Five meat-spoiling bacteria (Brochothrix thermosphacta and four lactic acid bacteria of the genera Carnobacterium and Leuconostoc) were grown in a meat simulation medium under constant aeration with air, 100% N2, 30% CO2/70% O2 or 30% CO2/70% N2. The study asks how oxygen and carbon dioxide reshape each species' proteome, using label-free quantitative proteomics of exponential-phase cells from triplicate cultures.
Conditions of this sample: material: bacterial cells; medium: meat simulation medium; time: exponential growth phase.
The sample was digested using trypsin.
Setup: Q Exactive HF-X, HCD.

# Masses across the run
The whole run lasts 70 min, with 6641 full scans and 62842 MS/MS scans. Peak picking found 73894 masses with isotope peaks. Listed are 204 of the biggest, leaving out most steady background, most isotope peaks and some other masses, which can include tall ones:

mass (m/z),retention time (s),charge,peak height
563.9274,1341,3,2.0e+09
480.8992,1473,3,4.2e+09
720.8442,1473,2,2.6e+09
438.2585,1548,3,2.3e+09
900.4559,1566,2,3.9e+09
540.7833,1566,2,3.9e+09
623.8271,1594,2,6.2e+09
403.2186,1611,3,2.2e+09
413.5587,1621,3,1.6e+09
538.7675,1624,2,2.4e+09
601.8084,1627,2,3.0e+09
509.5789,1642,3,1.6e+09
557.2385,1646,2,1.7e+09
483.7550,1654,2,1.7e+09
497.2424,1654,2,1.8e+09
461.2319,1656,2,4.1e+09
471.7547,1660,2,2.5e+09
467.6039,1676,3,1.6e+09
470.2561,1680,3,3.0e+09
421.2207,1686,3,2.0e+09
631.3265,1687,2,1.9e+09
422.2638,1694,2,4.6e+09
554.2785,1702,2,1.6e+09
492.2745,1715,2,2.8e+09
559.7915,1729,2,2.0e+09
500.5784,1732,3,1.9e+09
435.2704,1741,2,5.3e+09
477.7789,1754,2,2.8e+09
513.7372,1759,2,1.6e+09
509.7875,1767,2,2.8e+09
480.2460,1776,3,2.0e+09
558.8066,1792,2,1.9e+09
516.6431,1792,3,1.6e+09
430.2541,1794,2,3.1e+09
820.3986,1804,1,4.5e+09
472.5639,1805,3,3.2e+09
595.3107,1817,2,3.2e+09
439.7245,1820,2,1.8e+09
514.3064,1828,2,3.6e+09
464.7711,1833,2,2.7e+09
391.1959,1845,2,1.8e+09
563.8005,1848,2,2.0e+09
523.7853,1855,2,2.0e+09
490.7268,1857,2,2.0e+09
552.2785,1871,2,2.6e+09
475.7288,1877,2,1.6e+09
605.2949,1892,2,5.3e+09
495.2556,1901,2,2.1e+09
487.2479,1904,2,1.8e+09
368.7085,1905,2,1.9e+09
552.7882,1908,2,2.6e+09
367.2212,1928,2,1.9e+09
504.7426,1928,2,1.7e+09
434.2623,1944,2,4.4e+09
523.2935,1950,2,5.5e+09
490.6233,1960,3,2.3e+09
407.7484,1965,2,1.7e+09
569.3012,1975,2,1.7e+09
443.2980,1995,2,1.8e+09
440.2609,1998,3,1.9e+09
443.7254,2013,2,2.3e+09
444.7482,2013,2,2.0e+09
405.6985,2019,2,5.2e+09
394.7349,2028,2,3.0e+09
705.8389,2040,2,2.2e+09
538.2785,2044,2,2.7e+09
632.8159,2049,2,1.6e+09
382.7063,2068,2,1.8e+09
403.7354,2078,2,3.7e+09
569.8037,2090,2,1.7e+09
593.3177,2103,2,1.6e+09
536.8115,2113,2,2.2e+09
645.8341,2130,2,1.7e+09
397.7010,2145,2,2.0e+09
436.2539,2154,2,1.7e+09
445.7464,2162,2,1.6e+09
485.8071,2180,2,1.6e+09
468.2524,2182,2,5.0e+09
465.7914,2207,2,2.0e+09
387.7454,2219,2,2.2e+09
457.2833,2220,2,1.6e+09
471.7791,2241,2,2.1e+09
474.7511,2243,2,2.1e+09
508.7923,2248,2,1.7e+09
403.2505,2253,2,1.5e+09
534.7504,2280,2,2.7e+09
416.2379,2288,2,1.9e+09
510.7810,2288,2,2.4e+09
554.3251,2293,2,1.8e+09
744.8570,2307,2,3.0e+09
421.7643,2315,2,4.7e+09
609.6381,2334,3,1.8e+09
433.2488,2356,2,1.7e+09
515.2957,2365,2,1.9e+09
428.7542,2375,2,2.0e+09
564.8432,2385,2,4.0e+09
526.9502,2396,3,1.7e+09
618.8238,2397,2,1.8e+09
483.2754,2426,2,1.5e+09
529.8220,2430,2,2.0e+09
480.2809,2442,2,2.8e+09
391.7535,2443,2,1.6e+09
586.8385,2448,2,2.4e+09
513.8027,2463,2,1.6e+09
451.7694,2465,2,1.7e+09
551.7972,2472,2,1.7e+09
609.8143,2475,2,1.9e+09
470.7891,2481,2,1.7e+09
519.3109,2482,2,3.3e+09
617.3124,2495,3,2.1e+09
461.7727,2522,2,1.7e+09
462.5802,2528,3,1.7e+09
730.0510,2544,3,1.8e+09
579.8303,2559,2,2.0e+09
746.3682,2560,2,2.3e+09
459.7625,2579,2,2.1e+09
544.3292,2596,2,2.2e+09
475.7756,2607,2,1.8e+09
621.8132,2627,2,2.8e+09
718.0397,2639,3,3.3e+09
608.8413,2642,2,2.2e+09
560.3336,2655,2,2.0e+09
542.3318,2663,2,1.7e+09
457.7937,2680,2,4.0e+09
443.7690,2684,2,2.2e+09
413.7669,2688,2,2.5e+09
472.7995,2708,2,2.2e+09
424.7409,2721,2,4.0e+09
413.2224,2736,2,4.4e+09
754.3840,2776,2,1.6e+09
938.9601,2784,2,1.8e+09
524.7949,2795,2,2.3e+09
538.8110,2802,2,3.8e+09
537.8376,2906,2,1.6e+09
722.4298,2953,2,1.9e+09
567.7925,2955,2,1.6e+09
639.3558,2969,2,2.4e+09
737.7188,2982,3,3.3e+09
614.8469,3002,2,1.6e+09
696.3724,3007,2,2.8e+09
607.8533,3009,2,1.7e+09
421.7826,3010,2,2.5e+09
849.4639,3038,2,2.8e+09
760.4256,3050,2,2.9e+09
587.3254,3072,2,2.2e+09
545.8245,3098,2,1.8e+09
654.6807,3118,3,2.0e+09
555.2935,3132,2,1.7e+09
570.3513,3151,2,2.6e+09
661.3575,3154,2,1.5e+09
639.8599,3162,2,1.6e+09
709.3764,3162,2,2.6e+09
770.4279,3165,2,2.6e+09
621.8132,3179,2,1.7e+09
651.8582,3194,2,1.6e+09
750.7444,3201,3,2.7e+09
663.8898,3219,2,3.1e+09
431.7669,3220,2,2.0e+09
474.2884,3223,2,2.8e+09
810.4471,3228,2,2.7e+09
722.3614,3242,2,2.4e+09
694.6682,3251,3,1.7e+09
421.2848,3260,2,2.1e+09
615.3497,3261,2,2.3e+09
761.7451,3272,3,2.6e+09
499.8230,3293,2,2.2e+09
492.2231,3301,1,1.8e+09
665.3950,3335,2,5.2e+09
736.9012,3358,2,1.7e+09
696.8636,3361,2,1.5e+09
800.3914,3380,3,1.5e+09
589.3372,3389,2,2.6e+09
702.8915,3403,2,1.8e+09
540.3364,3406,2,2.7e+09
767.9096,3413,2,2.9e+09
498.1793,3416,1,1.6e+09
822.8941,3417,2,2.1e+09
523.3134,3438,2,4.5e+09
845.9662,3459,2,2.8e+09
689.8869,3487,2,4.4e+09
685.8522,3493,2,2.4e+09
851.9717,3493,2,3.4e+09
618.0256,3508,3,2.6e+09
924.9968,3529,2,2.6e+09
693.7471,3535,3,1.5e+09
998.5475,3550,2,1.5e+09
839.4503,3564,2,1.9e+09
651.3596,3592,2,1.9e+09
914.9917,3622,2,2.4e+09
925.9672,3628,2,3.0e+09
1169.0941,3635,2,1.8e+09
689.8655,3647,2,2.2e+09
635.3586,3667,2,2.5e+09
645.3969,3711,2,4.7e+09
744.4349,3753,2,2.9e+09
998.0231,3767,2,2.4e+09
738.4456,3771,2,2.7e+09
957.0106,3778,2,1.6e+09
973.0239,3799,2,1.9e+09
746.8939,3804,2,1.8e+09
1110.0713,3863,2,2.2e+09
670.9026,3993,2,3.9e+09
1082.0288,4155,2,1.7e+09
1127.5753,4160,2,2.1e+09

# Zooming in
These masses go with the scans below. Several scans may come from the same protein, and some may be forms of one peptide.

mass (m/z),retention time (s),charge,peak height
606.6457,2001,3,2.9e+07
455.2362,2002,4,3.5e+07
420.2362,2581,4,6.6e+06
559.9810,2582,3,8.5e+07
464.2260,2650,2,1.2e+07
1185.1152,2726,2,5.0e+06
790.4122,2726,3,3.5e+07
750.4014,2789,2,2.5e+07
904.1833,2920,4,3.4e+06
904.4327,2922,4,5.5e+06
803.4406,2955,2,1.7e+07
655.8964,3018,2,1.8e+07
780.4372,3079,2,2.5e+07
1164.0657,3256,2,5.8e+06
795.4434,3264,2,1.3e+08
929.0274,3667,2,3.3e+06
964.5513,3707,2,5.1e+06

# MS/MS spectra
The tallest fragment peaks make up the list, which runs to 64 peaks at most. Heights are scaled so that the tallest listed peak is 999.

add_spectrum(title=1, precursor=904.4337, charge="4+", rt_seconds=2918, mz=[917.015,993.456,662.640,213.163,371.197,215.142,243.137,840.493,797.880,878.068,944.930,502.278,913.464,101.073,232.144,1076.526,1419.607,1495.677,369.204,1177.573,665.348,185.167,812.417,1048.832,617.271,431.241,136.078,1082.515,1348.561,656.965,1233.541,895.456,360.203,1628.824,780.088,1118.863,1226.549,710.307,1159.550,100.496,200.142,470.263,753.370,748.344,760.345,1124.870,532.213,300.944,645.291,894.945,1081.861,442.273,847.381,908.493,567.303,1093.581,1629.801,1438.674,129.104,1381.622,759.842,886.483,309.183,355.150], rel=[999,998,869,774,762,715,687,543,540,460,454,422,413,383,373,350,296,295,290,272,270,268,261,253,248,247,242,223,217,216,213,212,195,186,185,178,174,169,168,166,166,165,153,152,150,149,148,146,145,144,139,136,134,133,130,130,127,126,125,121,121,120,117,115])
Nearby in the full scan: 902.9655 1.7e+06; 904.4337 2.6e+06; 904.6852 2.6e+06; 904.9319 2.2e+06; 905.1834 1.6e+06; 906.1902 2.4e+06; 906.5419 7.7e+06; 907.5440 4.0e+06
Peaks accounted for: imm(Q) 101.073; imm(Y) 136.078; int. LV-28 185.167; int. LV 213.163; a2 215.142; y2 232.144; b2 243.137; int. PPC(cam) 355.150; y3 369.204; b3 371.197; a4 442.273; b4 470.263; int. PPC(cam)LV 567.303; y11(2+) 617.271; y18(3+) 662.640; y13(2+) 710.307; y14(2+) 759.842; y6 760.345; y7 847.381; b8-17 895.456; y17(2+) 944.930; y18(2+) 993.456; y22(2+) 1226.549; y11 1233.541; y12 1348.561; y13 1419.607; b14 1628.824
Best hit: LEQVSIQNHITSDYPPC(cam)LVADGNTNSFEDHGR with an M+1 precursor [0.80]; or LEQVSIQN(deam)HITSDYPPC(cam)LVADGNTNSFEDHGR [0.10]
Source protein: Alpha/beta hydrolase (RAK27_03890, A0AAW9JMZ8)

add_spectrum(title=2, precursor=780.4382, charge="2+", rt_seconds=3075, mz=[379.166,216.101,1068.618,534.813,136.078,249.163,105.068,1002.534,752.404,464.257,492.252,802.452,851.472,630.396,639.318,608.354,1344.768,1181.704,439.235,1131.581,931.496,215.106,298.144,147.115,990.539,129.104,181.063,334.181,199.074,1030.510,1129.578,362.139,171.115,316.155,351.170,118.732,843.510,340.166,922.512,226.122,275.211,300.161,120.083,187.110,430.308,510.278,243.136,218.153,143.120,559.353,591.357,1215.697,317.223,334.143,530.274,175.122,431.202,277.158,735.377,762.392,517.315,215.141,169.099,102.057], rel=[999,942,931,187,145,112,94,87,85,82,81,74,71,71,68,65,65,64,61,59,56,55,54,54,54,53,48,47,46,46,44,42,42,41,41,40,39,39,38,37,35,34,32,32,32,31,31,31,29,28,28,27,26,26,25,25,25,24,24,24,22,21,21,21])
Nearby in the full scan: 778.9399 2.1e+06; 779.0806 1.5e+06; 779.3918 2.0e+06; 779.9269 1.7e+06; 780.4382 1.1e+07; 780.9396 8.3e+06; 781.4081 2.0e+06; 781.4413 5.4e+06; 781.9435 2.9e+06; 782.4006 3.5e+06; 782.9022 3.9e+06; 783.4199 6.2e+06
Peaks accounted for: imm(E) 102.057; y1-18 129.104; imm(Y) 136.078; int. VA-28 143.120; y1 147.115; int. VA 171.115; b2-17 199.074; int. EI-28 215.141; b2 216.101; y2 218.153; int. PQ 226.122; int. EI 243.136; int. YI-28 249.163; int. YI 277.158; int. VAE 300.161; y3 317.223; int. PQN 340.166; a3 351.170; b3-17 362.139; b3 379.166; y4 430.308; int. PQNV 439.235; a4 464.257; b4 492.252; y10(2+) 534.813; y5 559.353; y11(2+) 591.357; y6 630.396; int. PQNVAE 639.318; y8 843.510; y10 1068.618; y11 1181.704; y12 1344.768
Best hit: SQYIPQNVAEIVAK [0.99]
Source protein: Alpha/beta hydrolase (RAK27_03890, A0AAW9JMZ8)

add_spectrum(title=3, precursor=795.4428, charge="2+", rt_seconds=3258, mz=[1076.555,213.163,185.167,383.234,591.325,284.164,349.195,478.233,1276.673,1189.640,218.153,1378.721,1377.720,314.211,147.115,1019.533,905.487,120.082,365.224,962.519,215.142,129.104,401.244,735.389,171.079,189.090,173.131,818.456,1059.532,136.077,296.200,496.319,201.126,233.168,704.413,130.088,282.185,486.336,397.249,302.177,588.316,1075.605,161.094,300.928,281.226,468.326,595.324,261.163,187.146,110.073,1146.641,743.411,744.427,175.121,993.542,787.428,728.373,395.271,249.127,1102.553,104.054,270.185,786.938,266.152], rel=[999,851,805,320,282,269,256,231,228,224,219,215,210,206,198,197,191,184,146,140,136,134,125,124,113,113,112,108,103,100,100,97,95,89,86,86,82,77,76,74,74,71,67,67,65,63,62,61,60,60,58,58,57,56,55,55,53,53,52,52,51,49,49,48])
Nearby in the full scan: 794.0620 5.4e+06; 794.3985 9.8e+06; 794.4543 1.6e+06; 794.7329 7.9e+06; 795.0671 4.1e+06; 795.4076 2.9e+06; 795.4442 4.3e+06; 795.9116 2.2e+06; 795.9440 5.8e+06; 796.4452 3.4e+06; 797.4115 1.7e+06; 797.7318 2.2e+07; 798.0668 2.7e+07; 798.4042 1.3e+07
Peaks accounted for: imm(M) 104.054; y1-18 129.104; y1-17 130.088; y1 147.115; int. TS-28 161.094; int. TS-18 171.079; a2 185.167; int. LT-28 187.146; int. TS 189.090; y2-17 201.126; b2 213.163; int. LT 215.142; y2 218.153; int. LTS-18 284.164; b3-18 296.200; int. LTS 302.177; b3 314.211; y3 349.195; b4-18 383.234; b4 401.244; b5-18 496.319; y5 591.325; y11(2+) 595.324; y6 704.413; y7 818.456; y8 905.487; y9 1019.533; y10-17 1059.532; y10 1076.555; y11 1189.640; y12 1276.673; y13 1377.720; y13 M+1 1378.721
Best hit: VLTSLGNSNILEMAK [0.99]
Source protein: Pyruvate formate-lyase-activating enzyme (pflA, A0AAW9JVH3)
Probably mixed in: ADEQAINIFGENLR (2+), giving y1 175.121; y5 588.316; y6 735.389; y8 962.519; y9 1075.605; y10 1146.641

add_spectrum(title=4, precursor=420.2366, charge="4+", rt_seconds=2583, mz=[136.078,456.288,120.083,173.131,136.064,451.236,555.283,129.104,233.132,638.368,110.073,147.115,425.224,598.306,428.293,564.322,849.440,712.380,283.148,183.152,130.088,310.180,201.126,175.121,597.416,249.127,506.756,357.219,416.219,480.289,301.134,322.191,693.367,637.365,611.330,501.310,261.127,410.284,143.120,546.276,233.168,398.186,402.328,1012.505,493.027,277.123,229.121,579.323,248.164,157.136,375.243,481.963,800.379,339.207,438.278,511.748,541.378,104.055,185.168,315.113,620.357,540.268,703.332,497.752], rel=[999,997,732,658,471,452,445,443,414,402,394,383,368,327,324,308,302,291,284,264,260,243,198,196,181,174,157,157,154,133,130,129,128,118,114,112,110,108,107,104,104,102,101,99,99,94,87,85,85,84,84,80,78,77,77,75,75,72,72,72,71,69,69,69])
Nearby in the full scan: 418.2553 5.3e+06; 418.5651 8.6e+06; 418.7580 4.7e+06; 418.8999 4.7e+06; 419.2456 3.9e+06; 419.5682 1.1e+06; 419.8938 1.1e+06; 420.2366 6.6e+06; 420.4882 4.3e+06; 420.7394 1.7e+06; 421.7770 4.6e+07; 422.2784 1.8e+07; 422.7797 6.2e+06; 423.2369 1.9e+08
Peaks accounted for: imm(M) 104.055; imm(H) 110.073; y1-18 129.104; y1-17 130.088; imm(Y) 136.078; y1 147.115; int. VE-28 201.126; int. VE 229.121; int. PY-28 233.132; int. PY 261.127; int. YH 301.134; y2 310.180; b3-18 339.207; b3 357.219; int. PYH 398.186; y7-18(2+) 416.219; y7(2+) 425.224; a4 428.293; b4-18 438.278; b4 456.288; y4 480.289; y8-18(2+) 497.752; y8(2+) 506.756; y9-18(2+) 546.276; y9(2+) 555.283; y5 611.330; y6 712.380; y7 849.440; y8 1012.505
Best hit: KVEVLPYHTMGLYK [0.99]
Source protein: Pyruvate formate-lyase-activating enzyme (pflA, A0AAW9JVH3)

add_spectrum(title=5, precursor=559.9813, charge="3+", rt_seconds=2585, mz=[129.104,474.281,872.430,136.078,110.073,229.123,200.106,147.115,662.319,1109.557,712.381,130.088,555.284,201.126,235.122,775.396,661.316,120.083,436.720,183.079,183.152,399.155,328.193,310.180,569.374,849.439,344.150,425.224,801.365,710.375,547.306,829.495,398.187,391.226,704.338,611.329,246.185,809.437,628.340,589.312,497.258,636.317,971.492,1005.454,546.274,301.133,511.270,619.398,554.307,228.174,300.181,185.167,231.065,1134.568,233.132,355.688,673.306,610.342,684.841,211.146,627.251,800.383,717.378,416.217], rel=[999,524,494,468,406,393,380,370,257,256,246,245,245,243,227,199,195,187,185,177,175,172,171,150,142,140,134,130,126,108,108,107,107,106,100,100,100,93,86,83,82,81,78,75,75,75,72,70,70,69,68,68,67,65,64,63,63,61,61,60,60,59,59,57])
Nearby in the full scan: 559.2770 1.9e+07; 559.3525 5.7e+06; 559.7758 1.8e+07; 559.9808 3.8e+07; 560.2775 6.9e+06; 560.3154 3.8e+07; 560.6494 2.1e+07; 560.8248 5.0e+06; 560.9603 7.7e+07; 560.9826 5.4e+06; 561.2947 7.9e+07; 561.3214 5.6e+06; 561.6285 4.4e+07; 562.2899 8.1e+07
Same neutral mass as scan 4, at another charge and at about the same time. The peaks in common include scan 4's y1, y2, y5, y6, y7, y7(2+) and y9(2+).
Peaks accounted for: imm(H) 110.073; y1-18 129.104; y1-17 130.088; imm(Y) 136.078; y1 147.115; b2-17 211.146; b2 228.174; y2 310.180; int. VEV 328.193; int. PYH 398.187; y7-18(2+) 416.217; y7(2+) 425.224; int. LPYH 511.270; y9-18(2+) 546.274; precursor-17(3+) 554.307; y9(2+) 555.284; b5 569.374; y5 611.329; b11(2+) 628.340; y6 712.381; y12-17(2+) 717.378; b7 829.495; y7 849.439; y9 1109.557
Best hit: KVEVLPYHTMGLYK [0.99]
Source protein: Pyruvate formate-lyase-activating enzyme (pflA, A0AAW9JVH3)
Probably mixed in: AQLPHYVPADDPMVK (3+), giving b2 200.106; y2 246.185; y4 474.281; b5 547.306; y5 589.312; y6 704.338; b6 710.375; b7 809.437; y8 872.430; y10 1134.568

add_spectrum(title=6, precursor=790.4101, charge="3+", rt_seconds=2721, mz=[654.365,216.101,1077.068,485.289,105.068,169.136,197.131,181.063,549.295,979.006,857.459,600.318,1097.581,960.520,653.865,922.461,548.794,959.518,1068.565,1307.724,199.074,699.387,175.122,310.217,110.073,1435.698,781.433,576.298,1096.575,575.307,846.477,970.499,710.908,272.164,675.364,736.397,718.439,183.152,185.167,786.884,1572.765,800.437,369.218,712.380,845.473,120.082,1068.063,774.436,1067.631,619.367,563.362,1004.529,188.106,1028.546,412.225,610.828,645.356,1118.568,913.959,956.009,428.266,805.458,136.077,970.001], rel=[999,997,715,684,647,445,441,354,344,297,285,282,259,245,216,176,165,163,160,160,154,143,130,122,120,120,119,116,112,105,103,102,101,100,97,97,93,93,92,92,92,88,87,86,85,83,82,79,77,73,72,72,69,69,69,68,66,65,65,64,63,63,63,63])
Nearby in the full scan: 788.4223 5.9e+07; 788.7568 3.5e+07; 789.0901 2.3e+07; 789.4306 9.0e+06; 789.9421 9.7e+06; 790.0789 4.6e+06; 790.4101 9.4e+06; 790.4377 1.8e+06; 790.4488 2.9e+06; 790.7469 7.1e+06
Peaks accounted for: imm(H) 110.073; imm(F) 120.082; int. PV-28 169.136; y1 175.122; a2 188.106; int. PV 197.131; b2-17 199.074; b2 216.101; int. PVI 310.217; b4 412.225; y4 428.266; y5 485.289; y6 600.318; y7 699.387; y15(2+) 786.884; y8 800.437; y9 857.459; y18(2+) 922.461; y19-18(2+) 970.001; y19-17(2+) 970.499; y19(2+) 979.006; y10 1004.529; y20(2+) 1028.546; y21-18(2+) 1068.063; y21-18(2+) M+1 1068.565; y21(2+) 1077.068; y11 1118.568; y14 1435.698; y15 1572.765
Best hit: SQPVIGTIHSTENFGTVDGPGVR with an M+1 precursor [0.90]
Probably mixed in: TGLPIHNAVVWQSR (2+), giving b3 272.164; b4 369.218; y4 576.298; b6 619.367; y5 675.364; y6 774.436; y7 845.473; y8 959.518; y9 1096.575

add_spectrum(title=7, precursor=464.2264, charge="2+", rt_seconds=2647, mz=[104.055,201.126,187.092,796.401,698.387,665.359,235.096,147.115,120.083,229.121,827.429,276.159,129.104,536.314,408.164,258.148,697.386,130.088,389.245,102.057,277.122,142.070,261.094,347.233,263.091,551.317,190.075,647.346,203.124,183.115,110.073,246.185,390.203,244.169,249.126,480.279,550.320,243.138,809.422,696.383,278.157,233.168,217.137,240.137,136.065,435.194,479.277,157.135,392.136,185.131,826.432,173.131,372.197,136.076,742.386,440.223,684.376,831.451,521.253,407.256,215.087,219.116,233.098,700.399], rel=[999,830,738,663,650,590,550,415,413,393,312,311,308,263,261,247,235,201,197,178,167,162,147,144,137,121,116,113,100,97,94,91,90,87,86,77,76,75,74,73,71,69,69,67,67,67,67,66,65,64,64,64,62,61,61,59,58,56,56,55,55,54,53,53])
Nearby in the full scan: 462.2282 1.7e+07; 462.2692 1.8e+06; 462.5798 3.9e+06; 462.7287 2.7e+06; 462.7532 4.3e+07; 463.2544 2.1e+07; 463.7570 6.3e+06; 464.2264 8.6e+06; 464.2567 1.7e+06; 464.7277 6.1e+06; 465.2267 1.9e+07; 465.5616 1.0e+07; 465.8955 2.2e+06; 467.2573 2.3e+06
Peaks accounted for: imm(E) 102.057; imm(M) 104.055; imm(F) 120.083; y1-18 129.104; y1-17 130.088; y1 147.115; int. ME-28 233.098; a2 235.096; int. IE 243.138; int. EF-28 249.126; y2-18 258.148; int. ME 261.094; b2 263.091; y2 276.159; int. EF 277.122; y3 389.245; b3 392.136; int. MEF 408.164; int. MEFI 521.253; y4 536.314; y5-18 647.346; y5 665.359; y6 796.401
Best hit: MMEFIEK [0.99]
Source protein: Alpha/beta hydrolase (RAK27_03890, A0AAW9JMZ8)

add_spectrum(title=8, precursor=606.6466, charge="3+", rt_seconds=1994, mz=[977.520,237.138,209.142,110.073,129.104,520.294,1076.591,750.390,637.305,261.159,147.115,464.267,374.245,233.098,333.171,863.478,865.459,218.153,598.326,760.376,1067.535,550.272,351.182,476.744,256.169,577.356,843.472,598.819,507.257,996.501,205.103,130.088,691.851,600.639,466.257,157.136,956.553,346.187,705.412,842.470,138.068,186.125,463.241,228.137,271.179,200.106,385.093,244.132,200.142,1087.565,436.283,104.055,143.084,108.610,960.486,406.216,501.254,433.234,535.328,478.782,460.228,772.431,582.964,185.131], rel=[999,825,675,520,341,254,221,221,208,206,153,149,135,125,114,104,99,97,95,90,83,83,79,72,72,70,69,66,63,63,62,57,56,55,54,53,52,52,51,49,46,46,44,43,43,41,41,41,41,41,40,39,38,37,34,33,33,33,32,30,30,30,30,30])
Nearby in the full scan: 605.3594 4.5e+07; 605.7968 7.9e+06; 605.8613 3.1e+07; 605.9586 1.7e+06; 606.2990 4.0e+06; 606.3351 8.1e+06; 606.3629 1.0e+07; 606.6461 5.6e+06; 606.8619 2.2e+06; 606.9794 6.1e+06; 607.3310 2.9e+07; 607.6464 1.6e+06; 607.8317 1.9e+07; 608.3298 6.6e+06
Peaks accounted for: imm(H) 110.073; b2 143.084; b3 200.106; y3-17 406.216; y8(2+) 476.744; y4 520.294; y16(3+) 582.964; precursor-18(3+) 600.639; y12(2+) 691.851; y6 705.412; y13(2+) 760.376
Best hit: AAGVHTTLDSC(cam)GKPFTR [0.90]
Source protein: Pyruvate formate-lyase-activating enzyme (pflA, A0AAW9JVH3)
Probably mixed in: HVNIISSGGMAK (2+), giving y1 147.115; y2 218.153; b2 237.138; b3 351.182; y5 463.241; b4 464.267; y6 550.272; b5 577.356; y7 637.305; y8 750.390; y9 863.478; b9 865.459; y10 977.520; b10 996.501; y11 1076.591

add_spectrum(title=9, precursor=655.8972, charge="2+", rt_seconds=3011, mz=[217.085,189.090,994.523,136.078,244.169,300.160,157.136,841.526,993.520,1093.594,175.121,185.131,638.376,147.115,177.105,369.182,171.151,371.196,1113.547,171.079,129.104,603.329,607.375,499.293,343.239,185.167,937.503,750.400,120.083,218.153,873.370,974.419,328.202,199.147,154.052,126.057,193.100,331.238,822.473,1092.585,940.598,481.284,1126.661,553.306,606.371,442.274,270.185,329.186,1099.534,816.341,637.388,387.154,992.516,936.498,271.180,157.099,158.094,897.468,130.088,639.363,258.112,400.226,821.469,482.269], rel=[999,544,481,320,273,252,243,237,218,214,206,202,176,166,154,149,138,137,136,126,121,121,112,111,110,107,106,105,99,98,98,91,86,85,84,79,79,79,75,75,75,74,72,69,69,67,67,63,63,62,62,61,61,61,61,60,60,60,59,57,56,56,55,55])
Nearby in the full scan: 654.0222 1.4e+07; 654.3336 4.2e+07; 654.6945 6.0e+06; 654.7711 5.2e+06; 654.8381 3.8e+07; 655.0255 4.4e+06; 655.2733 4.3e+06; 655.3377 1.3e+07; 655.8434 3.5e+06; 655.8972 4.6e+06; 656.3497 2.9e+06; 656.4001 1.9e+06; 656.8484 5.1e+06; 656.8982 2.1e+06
Peaks accounted for: y1-18 129.104; y1-17 130.088; y1 147.115; a2 157.136; b2 185.131; y2 244.169; int. ADA 258.112; int. AVV 270.185; b3 300.160; int. SIQ 329.186; y3 343.239; b4 371.196; int. SIQA 400.226; y8 841.526; y9 940.598; y11 1126.661
Best hit: LADAVSIQAVVPK [0.99]
Source protein: Alpha/beta hydrolase (RAK27_03890, A0AAW9JMZ8)
Probably mixed in: VVTDFFGGVSQR (2+), giving y1 175.121; b2 199.147; y6 603.329; y7 750.400; y8 897.468; y10 1113.547

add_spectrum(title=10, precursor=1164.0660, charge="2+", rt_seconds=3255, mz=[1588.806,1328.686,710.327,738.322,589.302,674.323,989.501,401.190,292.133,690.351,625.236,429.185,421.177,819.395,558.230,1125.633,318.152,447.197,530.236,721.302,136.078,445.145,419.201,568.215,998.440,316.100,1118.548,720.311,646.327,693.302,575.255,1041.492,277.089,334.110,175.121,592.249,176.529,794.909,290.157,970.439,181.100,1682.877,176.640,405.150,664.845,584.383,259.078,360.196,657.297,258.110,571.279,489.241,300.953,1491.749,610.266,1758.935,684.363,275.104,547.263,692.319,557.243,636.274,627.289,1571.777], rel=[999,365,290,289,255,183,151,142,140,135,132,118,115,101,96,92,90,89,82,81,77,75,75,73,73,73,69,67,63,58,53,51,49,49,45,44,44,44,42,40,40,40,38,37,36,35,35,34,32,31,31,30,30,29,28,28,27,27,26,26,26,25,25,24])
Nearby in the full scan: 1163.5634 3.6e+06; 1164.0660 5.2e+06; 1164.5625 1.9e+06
Peaks accounted for: imm(Y) 136.078; y1 175.121; int. QE 258.110; int. EM(ox)-18 259.078; b2-17 275.104; int. EM(ox) 277.089; b2 292.133; int. EM(ox)G-18 316.100; int. M(ox)GI 318.152; int. EM(ox)G 334.110; int. QEM(ox) 405.150; b3 421.177; int. EM(ox)GI 447.197; b4 568.215; y5 589.302; b5 625.236; y12(2+) 664.845; b6-64 674.323; y6 690.351; a6 710.327; b6-18 720.311; b6-17 721.302; b6 738.322; y14(2+) 794.909; y7 819.395; y9 989.501; b8 998.440; y10 1118.548; y12 1328.686; y13 1491.749; y14-17 1571.777; y14 1588.806
Best hit: YQEM(ox)GIPYPLEGIETPSTER with an M+1 precursor [0.99]
Source protein: Pyruvate formate-lyase-activating enzyme (pflA, A0AAW9JVH3)

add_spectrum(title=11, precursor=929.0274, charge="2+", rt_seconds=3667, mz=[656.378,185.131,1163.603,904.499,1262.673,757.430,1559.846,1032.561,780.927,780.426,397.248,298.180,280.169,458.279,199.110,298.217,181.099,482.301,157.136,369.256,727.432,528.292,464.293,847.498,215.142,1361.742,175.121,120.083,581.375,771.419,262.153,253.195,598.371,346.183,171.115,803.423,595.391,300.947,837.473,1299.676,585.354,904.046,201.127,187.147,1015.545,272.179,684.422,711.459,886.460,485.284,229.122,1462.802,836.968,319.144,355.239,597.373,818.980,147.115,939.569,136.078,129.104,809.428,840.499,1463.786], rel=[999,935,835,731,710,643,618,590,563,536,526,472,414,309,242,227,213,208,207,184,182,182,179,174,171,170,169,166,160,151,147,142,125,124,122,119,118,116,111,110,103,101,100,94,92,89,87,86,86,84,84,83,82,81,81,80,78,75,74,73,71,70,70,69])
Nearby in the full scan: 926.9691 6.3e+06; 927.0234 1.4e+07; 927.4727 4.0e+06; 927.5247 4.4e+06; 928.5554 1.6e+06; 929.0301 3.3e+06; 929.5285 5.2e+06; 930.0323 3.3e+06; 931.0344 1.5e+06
Peaks accounted for: imm(F) 120.083; a2 157.136; int. PT-28 171.115; y1 175.121; int. PT-18 181.099; b2 185.131; int. PT 199.110; int. TV 201.127; y2 262.153; int. PTV-18 280.169; int. PTV 298.180; b3 298.217; int. FTP 346.183; int. PTVV 397.248; y4 458.279; int. PTVVM 528.292; b6 595.391; y6 656.378; y7 757.430; y14-18(2+) 771.419; y14(2+) 780.426; y14(2+) M+1 780.927; y15(2+) 836.968; y15(2+) M+1 837.473; y8 904.499; y9 1032.561; y10 1163.603; y11 1262.673; y12 1361.742; y13 1462.802; y14 1559.846
Best hit: IAIPTVVMQFTPTPVSR [0.99]
Source protein: Alpha/beta hydrolase (RAK27_03890, A0AAW9JMZ8)

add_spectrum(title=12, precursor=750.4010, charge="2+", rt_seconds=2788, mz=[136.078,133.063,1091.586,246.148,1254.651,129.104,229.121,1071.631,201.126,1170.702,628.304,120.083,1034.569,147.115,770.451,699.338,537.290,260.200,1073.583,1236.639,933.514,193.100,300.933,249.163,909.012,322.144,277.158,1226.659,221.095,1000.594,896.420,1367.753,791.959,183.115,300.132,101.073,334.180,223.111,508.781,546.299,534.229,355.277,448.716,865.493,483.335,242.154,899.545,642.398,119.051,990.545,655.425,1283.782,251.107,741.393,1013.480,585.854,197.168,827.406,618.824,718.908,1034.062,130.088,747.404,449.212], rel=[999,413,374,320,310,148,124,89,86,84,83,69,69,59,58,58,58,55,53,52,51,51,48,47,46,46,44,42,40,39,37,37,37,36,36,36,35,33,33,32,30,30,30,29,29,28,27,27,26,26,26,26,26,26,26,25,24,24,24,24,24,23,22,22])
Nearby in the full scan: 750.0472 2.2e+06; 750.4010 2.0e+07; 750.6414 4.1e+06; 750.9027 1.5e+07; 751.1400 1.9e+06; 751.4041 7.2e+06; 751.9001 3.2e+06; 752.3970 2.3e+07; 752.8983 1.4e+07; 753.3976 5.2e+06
Peaks accounted for: imm(Q) 101.073; y1 133.063; imm(Y) 136.078; int. GY-28 193.100; int. GY 221.095; y2-17 229.121; int. LQ 242.154; y2 246.148; int. YL-28 249.163; int. YL 277.158; int. YTG 322.144; int. GYL 334.180; b3 355.277; y4-17 449.212; b4 483.335; b9-18(2+) 508.781; b10-18(2+) 537.290; b10(2+) 546.299; b11-18(2+) 618.824; b6 655.425; precursor-18(2+) 741.393; b7 770.451; b8 933.514; b9 1034.569; b10-18 1073.583; b10 1091.586; a11 1226.659; b11-18 1236.639; b11 1254.651
Best hit: KILQTADYTGYLN [0.99]
Source protein: Pyruvate formate-lyase-activating enzyme (pflA, A0AAW9JVH3)

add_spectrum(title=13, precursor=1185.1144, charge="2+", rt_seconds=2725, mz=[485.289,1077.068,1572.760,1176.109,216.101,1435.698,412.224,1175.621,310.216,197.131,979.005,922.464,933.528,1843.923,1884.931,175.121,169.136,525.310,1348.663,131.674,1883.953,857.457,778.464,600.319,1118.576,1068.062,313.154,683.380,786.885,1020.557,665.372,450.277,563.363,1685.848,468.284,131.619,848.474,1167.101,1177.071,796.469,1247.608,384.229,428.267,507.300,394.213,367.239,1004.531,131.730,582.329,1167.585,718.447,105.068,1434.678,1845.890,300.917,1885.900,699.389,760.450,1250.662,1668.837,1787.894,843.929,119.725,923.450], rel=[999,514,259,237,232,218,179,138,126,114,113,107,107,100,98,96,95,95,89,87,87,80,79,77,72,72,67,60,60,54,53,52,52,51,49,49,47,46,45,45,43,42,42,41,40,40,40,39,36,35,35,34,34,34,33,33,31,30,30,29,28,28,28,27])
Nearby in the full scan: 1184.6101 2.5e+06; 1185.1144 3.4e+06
Peaks accounted for: int. PV-28 169.136; y1 175.121; int. PV 197.131; b2 216.101; int. PVI 310.216; b3 313.154; int. PVIG 367.239; a4 384.229; b4-18 394.213; b4 412.224; y4 428.267; y5 485.289; b5-18 507.300; b5 525.310; b6 582.329; y6 600.319; b7-18 665.372; b7 683.380; y7 699.389; b8-18 778.464; y15(2+) 786.885; b8 796.469; y9 857.457; y18(2+) 922.464; b9 933.528; y19(2+) 979.005; y10 1004.531; b10 1020.557; y21-18(2+) 1068.062; y21(2+) 1077.068; y11 1118.576; precursor-18(2+) 1175.621; precursor-17(2+) 1176.109; y12 1247.608; b12 1250.662; y13 1348.663; y14 1435.698; y15 1572.760; y16-17 1668.837; y16 1685.848; y18 1843.923; b18 1883.953
Best hit: SQPVIGTIHSTENFGTVDGPGVR with an M+1 precursor [0.90]

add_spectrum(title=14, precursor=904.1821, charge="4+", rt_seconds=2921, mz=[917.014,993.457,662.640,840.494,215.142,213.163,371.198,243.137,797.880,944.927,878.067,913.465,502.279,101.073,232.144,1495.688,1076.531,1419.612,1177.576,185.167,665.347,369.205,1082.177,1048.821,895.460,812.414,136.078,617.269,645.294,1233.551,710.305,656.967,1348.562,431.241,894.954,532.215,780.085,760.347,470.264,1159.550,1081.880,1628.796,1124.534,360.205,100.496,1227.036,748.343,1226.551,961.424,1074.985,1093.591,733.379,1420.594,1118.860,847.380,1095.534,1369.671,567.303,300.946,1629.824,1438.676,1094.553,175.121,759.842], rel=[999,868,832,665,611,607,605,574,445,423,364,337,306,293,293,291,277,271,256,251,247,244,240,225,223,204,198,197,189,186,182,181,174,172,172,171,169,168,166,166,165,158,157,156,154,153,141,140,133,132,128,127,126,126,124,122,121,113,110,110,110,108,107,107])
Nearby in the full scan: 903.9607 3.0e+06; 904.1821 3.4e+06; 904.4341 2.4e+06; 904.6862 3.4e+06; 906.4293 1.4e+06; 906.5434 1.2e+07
Peaks accounted for: imm(Q) 101.073; imm(Y) 136.078; y1 175.121; int. LV-28 185.167; int. LV 213.163; a2 215.142; y2 232.144; b2 243.137; y3 369.205; b3 371.198; b4 470.264; int. PPC(cam)LV 567.303; y11(2+) 617.269; y18(3+) 662.640; y13(2+) 710.305; b13(2+) 733.379; y14(2+) 759.842; y6 760.347; y7 847.380; b8-17 895.460; y17(2+) 944.927; y8 961.424; y18(2+) 993.457; y28(3+) 1048.821; y19(2+) 1074.985; y30(3+) 1124.534; y22(2+) 1226.551; y11 1233.551; y12 1348.562; y13 1419.612; b14 1628.796
Best hit: LEQVSIQNHITSDYPPC(cam)LVADGNTNSFEDHGR [0.99]
Source protein: Alpha/beta hydrolase (RAK27_03890, A0AAW9JMZ8)

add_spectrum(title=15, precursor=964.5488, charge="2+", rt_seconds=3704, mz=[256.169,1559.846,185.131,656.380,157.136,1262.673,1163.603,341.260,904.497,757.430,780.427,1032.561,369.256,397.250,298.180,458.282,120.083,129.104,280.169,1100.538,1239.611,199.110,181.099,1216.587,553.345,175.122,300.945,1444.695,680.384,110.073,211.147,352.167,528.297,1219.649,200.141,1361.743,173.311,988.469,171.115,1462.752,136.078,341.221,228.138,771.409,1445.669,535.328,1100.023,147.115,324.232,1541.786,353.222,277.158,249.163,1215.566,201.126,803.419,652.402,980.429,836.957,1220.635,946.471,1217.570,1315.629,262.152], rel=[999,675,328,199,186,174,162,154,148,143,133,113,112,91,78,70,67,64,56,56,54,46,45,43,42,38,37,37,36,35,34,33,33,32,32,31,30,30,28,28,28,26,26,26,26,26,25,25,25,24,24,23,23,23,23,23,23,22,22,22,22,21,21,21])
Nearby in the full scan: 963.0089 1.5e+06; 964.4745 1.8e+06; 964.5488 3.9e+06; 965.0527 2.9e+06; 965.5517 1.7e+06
Against scan 11, the neutral mass is about 71.04 Da heavier. Shared peaks include that scan's y7, y8, y9, y10, y11, y12, y14 and y14(2+). Shifted by that mass: that scan's b2 to 256.169 (b3 here), b3 to 369.256 (b4 here).
Peaks accounted for: imm(F) 120.083; a2 157.136; int. PT-28 171.115; y1 175.122; int. PT-18 181.099; b2 185.131; int. PT 199.110; int. TV 201.126; int. IP 211.147; b3 256.169; y2 262.152; int. PTV-18 280.169; int. PTV 298.180; a4 341.260; b4 369.256; int. PTVV 397.250; y4 458.282; y6 656.380; y7 757.430; y14(2+) 780.427; y8 904.497; y9 1032.561; y10 1163.603; y11 1262.673; y12 1361.743; y14 1559.846
Best hit: AIAIPTVVMQFTPTPVSR [0.99]
Source protein: Alpha/beta hydrolase (RAK27_03890, A0AAW9JMZ8)

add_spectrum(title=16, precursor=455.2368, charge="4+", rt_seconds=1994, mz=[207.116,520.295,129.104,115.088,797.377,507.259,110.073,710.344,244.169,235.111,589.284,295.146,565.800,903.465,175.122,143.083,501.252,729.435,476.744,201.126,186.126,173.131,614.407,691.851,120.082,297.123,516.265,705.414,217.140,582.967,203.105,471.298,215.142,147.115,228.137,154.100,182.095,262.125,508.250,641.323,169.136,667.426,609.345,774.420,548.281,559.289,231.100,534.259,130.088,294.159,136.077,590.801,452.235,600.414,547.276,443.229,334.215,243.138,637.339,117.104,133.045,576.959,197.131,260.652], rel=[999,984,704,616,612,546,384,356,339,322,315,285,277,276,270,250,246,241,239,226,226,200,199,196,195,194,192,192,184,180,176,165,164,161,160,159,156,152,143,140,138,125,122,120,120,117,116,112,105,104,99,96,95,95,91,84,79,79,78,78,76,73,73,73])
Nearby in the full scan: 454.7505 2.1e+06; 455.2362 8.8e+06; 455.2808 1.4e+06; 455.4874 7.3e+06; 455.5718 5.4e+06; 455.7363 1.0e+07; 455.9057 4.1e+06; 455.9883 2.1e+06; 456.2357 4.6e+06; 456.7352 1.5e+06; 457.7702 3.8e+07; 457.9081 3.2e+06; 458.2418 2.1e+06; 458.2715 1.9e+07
Same neutral mass as scan 8, at another charge and at about the same time. Recurring here: scan 8's b2, y4, y6, y8(2+), y12(2+) and y16(3+).
Peaks accounted for: imm(H) 110.073; a2 115.088; imm(F) 120.082; imm(C(cam)) 133.045; b2 143.083; y1 175.122; b3-18 182.095; int. AGV 228.137; y4(2+) 260.652; int. GVH 294.159; y8(2+) 476.744; y13(3+) 507.259; y4 520.295; y9(2+) 534.259; y15(3+) 559.289; y16(3+) 582.967; y10(2+) 590.801; y11(2+) 641.323; y12(2+) 691.851; y6 705.414
Best hit: AAGVHTTLDSC(cam)GKPFTR [0.99]
Source protein: Pyruvate formate-lyase-activating enzyme (pflA, A0AAW9JVH3)

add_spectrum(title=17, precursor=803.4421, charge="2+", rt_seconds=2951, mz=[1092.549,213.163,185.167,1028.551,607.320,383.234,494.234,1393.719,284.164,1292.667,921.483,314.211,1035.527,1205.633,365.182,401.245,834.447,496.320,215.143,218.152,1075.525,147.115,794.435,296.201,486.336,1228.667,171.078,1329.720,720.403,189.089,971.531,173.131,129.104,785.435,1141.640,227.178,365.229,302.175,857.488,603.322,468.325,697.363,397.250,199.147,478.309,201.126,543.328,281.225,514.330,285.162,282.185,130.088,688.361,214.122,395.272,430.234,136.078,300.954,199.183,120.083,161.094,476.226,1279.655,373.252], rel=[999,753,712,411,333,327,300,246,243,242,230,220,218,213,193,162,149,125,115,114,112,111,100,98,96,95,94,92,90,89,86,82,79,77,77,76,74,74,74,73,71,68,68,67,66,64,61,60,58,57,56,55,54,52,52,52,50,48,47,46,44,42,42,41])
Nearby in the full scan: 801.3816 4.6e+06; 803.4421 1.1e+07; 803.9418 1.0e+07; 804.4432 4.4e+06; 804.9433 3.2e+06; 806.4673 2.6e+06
Relative to scan 3, this peptide measures about 16.00 Da heavier. Shared peaks include that scan's b2, b3, b4, y1 and y2. Moved by the same mass: that scan's y5 to 607.320, y6 to 720.403, y7 to 834.447, y8 to 921.483, y9 to 1035.527.
Peaks accounted for: y1-18 129.104; y1-17 130.088; y1 147.115; int. TS-28 161.094; int. TS-18 171.078; a2 185.167; int. TS 189.089; int. IL-28 199.183; y2-17 201.126; b2 213.163; int. LT 215.143; y2 218.152; int. IL 227.178; int. LTS-18 284.164; b3-18 296.201; int. LTS 302.175; b3 314.211; a4 373.252; b4-18 383.234; b4 401.245; y4-64 430.234; y4-18 476.226; a5 486.336; y4 494.234; b5-18 496.320; b5 514.330; y11(2+) 603.322; y5 607.320; y13-18(2+) 688.361; y13(2+) 697.363; y6 720.403; precursor-18(2+) 794.435; y7 834.447; y8-64 857.488; y8 921.483; y9-64 971.531; y10-64 1028.551; y9 1035.527; y10-17 1075.525; y10 1092.549; y11-64 1141.640; y11 1205.633; y12-64 1228.667; y12 1292.667; y13-64 1329.720; y13 1393.719
Best hit: VLTSLGNSNILEM(ox)AK [0.99]
Source protein: Pyruvate formate-lyase-activating enzyme (pflA, A0AAW9JVH3)

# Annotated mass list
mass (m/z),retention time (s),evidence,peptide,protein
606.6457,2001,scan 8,AAGVHTTLDSC(cam)GKPFTR,pflA
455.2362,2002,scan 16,AAGVHTTLDSC(cam)GKPFTR,pflA
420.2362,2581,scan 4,KVEVLPYHTMGLYK,pflA
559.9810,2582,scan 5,KVEVLPYHTMGLYK,pflA
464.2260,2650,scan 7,MMEFIEK,Alpha/beta hydrolase (A0AAW9JMZ8)
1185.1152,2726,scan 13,SQPVIGTIHSTENFGTVDGPGVR with an M+1 precursor,-
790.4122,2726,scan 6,SQPVIGTIHSTENFGTVDGPGVR with an M+1 precursor,-
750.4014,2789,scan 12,KILQTADYTGYLN,pflA
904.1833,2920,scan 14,LEQVSIQNHITSDYPPC(cam)LVADGNTNSFEDHGR,Alpha/beta hydrolase (A0AAW9JMZ8)
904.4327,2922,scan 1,LEQVSIQNHITSDYPPC(cam)LVADGNTNSFEDHGR with an M+1 precursor (uncertain),Alpha/beta hydrolase (A0AAW9JMZ8)
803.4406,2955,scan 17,VLTSLGNSNILEM(ox)AK,pflA
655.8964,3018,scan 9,LADAVSIQAVVPK,Alpha/beta hydrolase (A0AAW9JMZ8)
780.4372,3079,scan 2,SQYIPQNVAEIVAK,Alpha/beta hydrolase (A0AAW9JMZ8)
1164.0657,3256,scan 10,YQEM(ox)GIPYPLEGIETPSTER with an M+1 precursor,pflA
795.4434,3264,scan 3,VLTSLGNSNILEMAK,pflA
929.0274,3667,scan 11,IAIPTVVMQFTPTPVSR,Alpha/beta hydrolase (A0AAW9JMZ8)
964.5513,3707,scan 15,AIAIPTVVMQFTPTPVSR,Alpha/beta hydrolase (A0AAW9JMZ8)

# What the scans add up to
- Scans 1, 2, 7, 9, 11, 14 and 15: 6 peptides of Alpha/beta hydrolase (RAK27_03890, A0AAW9JMZ8). These scans cover residues 22-39, 50-63, 191-203, 253-284 and 329-335 of its 341 residues.
- Scans 3, 4, 5, 8, 10, 12, 16 and 17: 5 peptides of Pyruvate formate-lyase-activating enzyme (pflA, A0AAW9JVH3). These scans cover residues 98-114, 146-160, 201-234 and 240-252 of its 252 residues.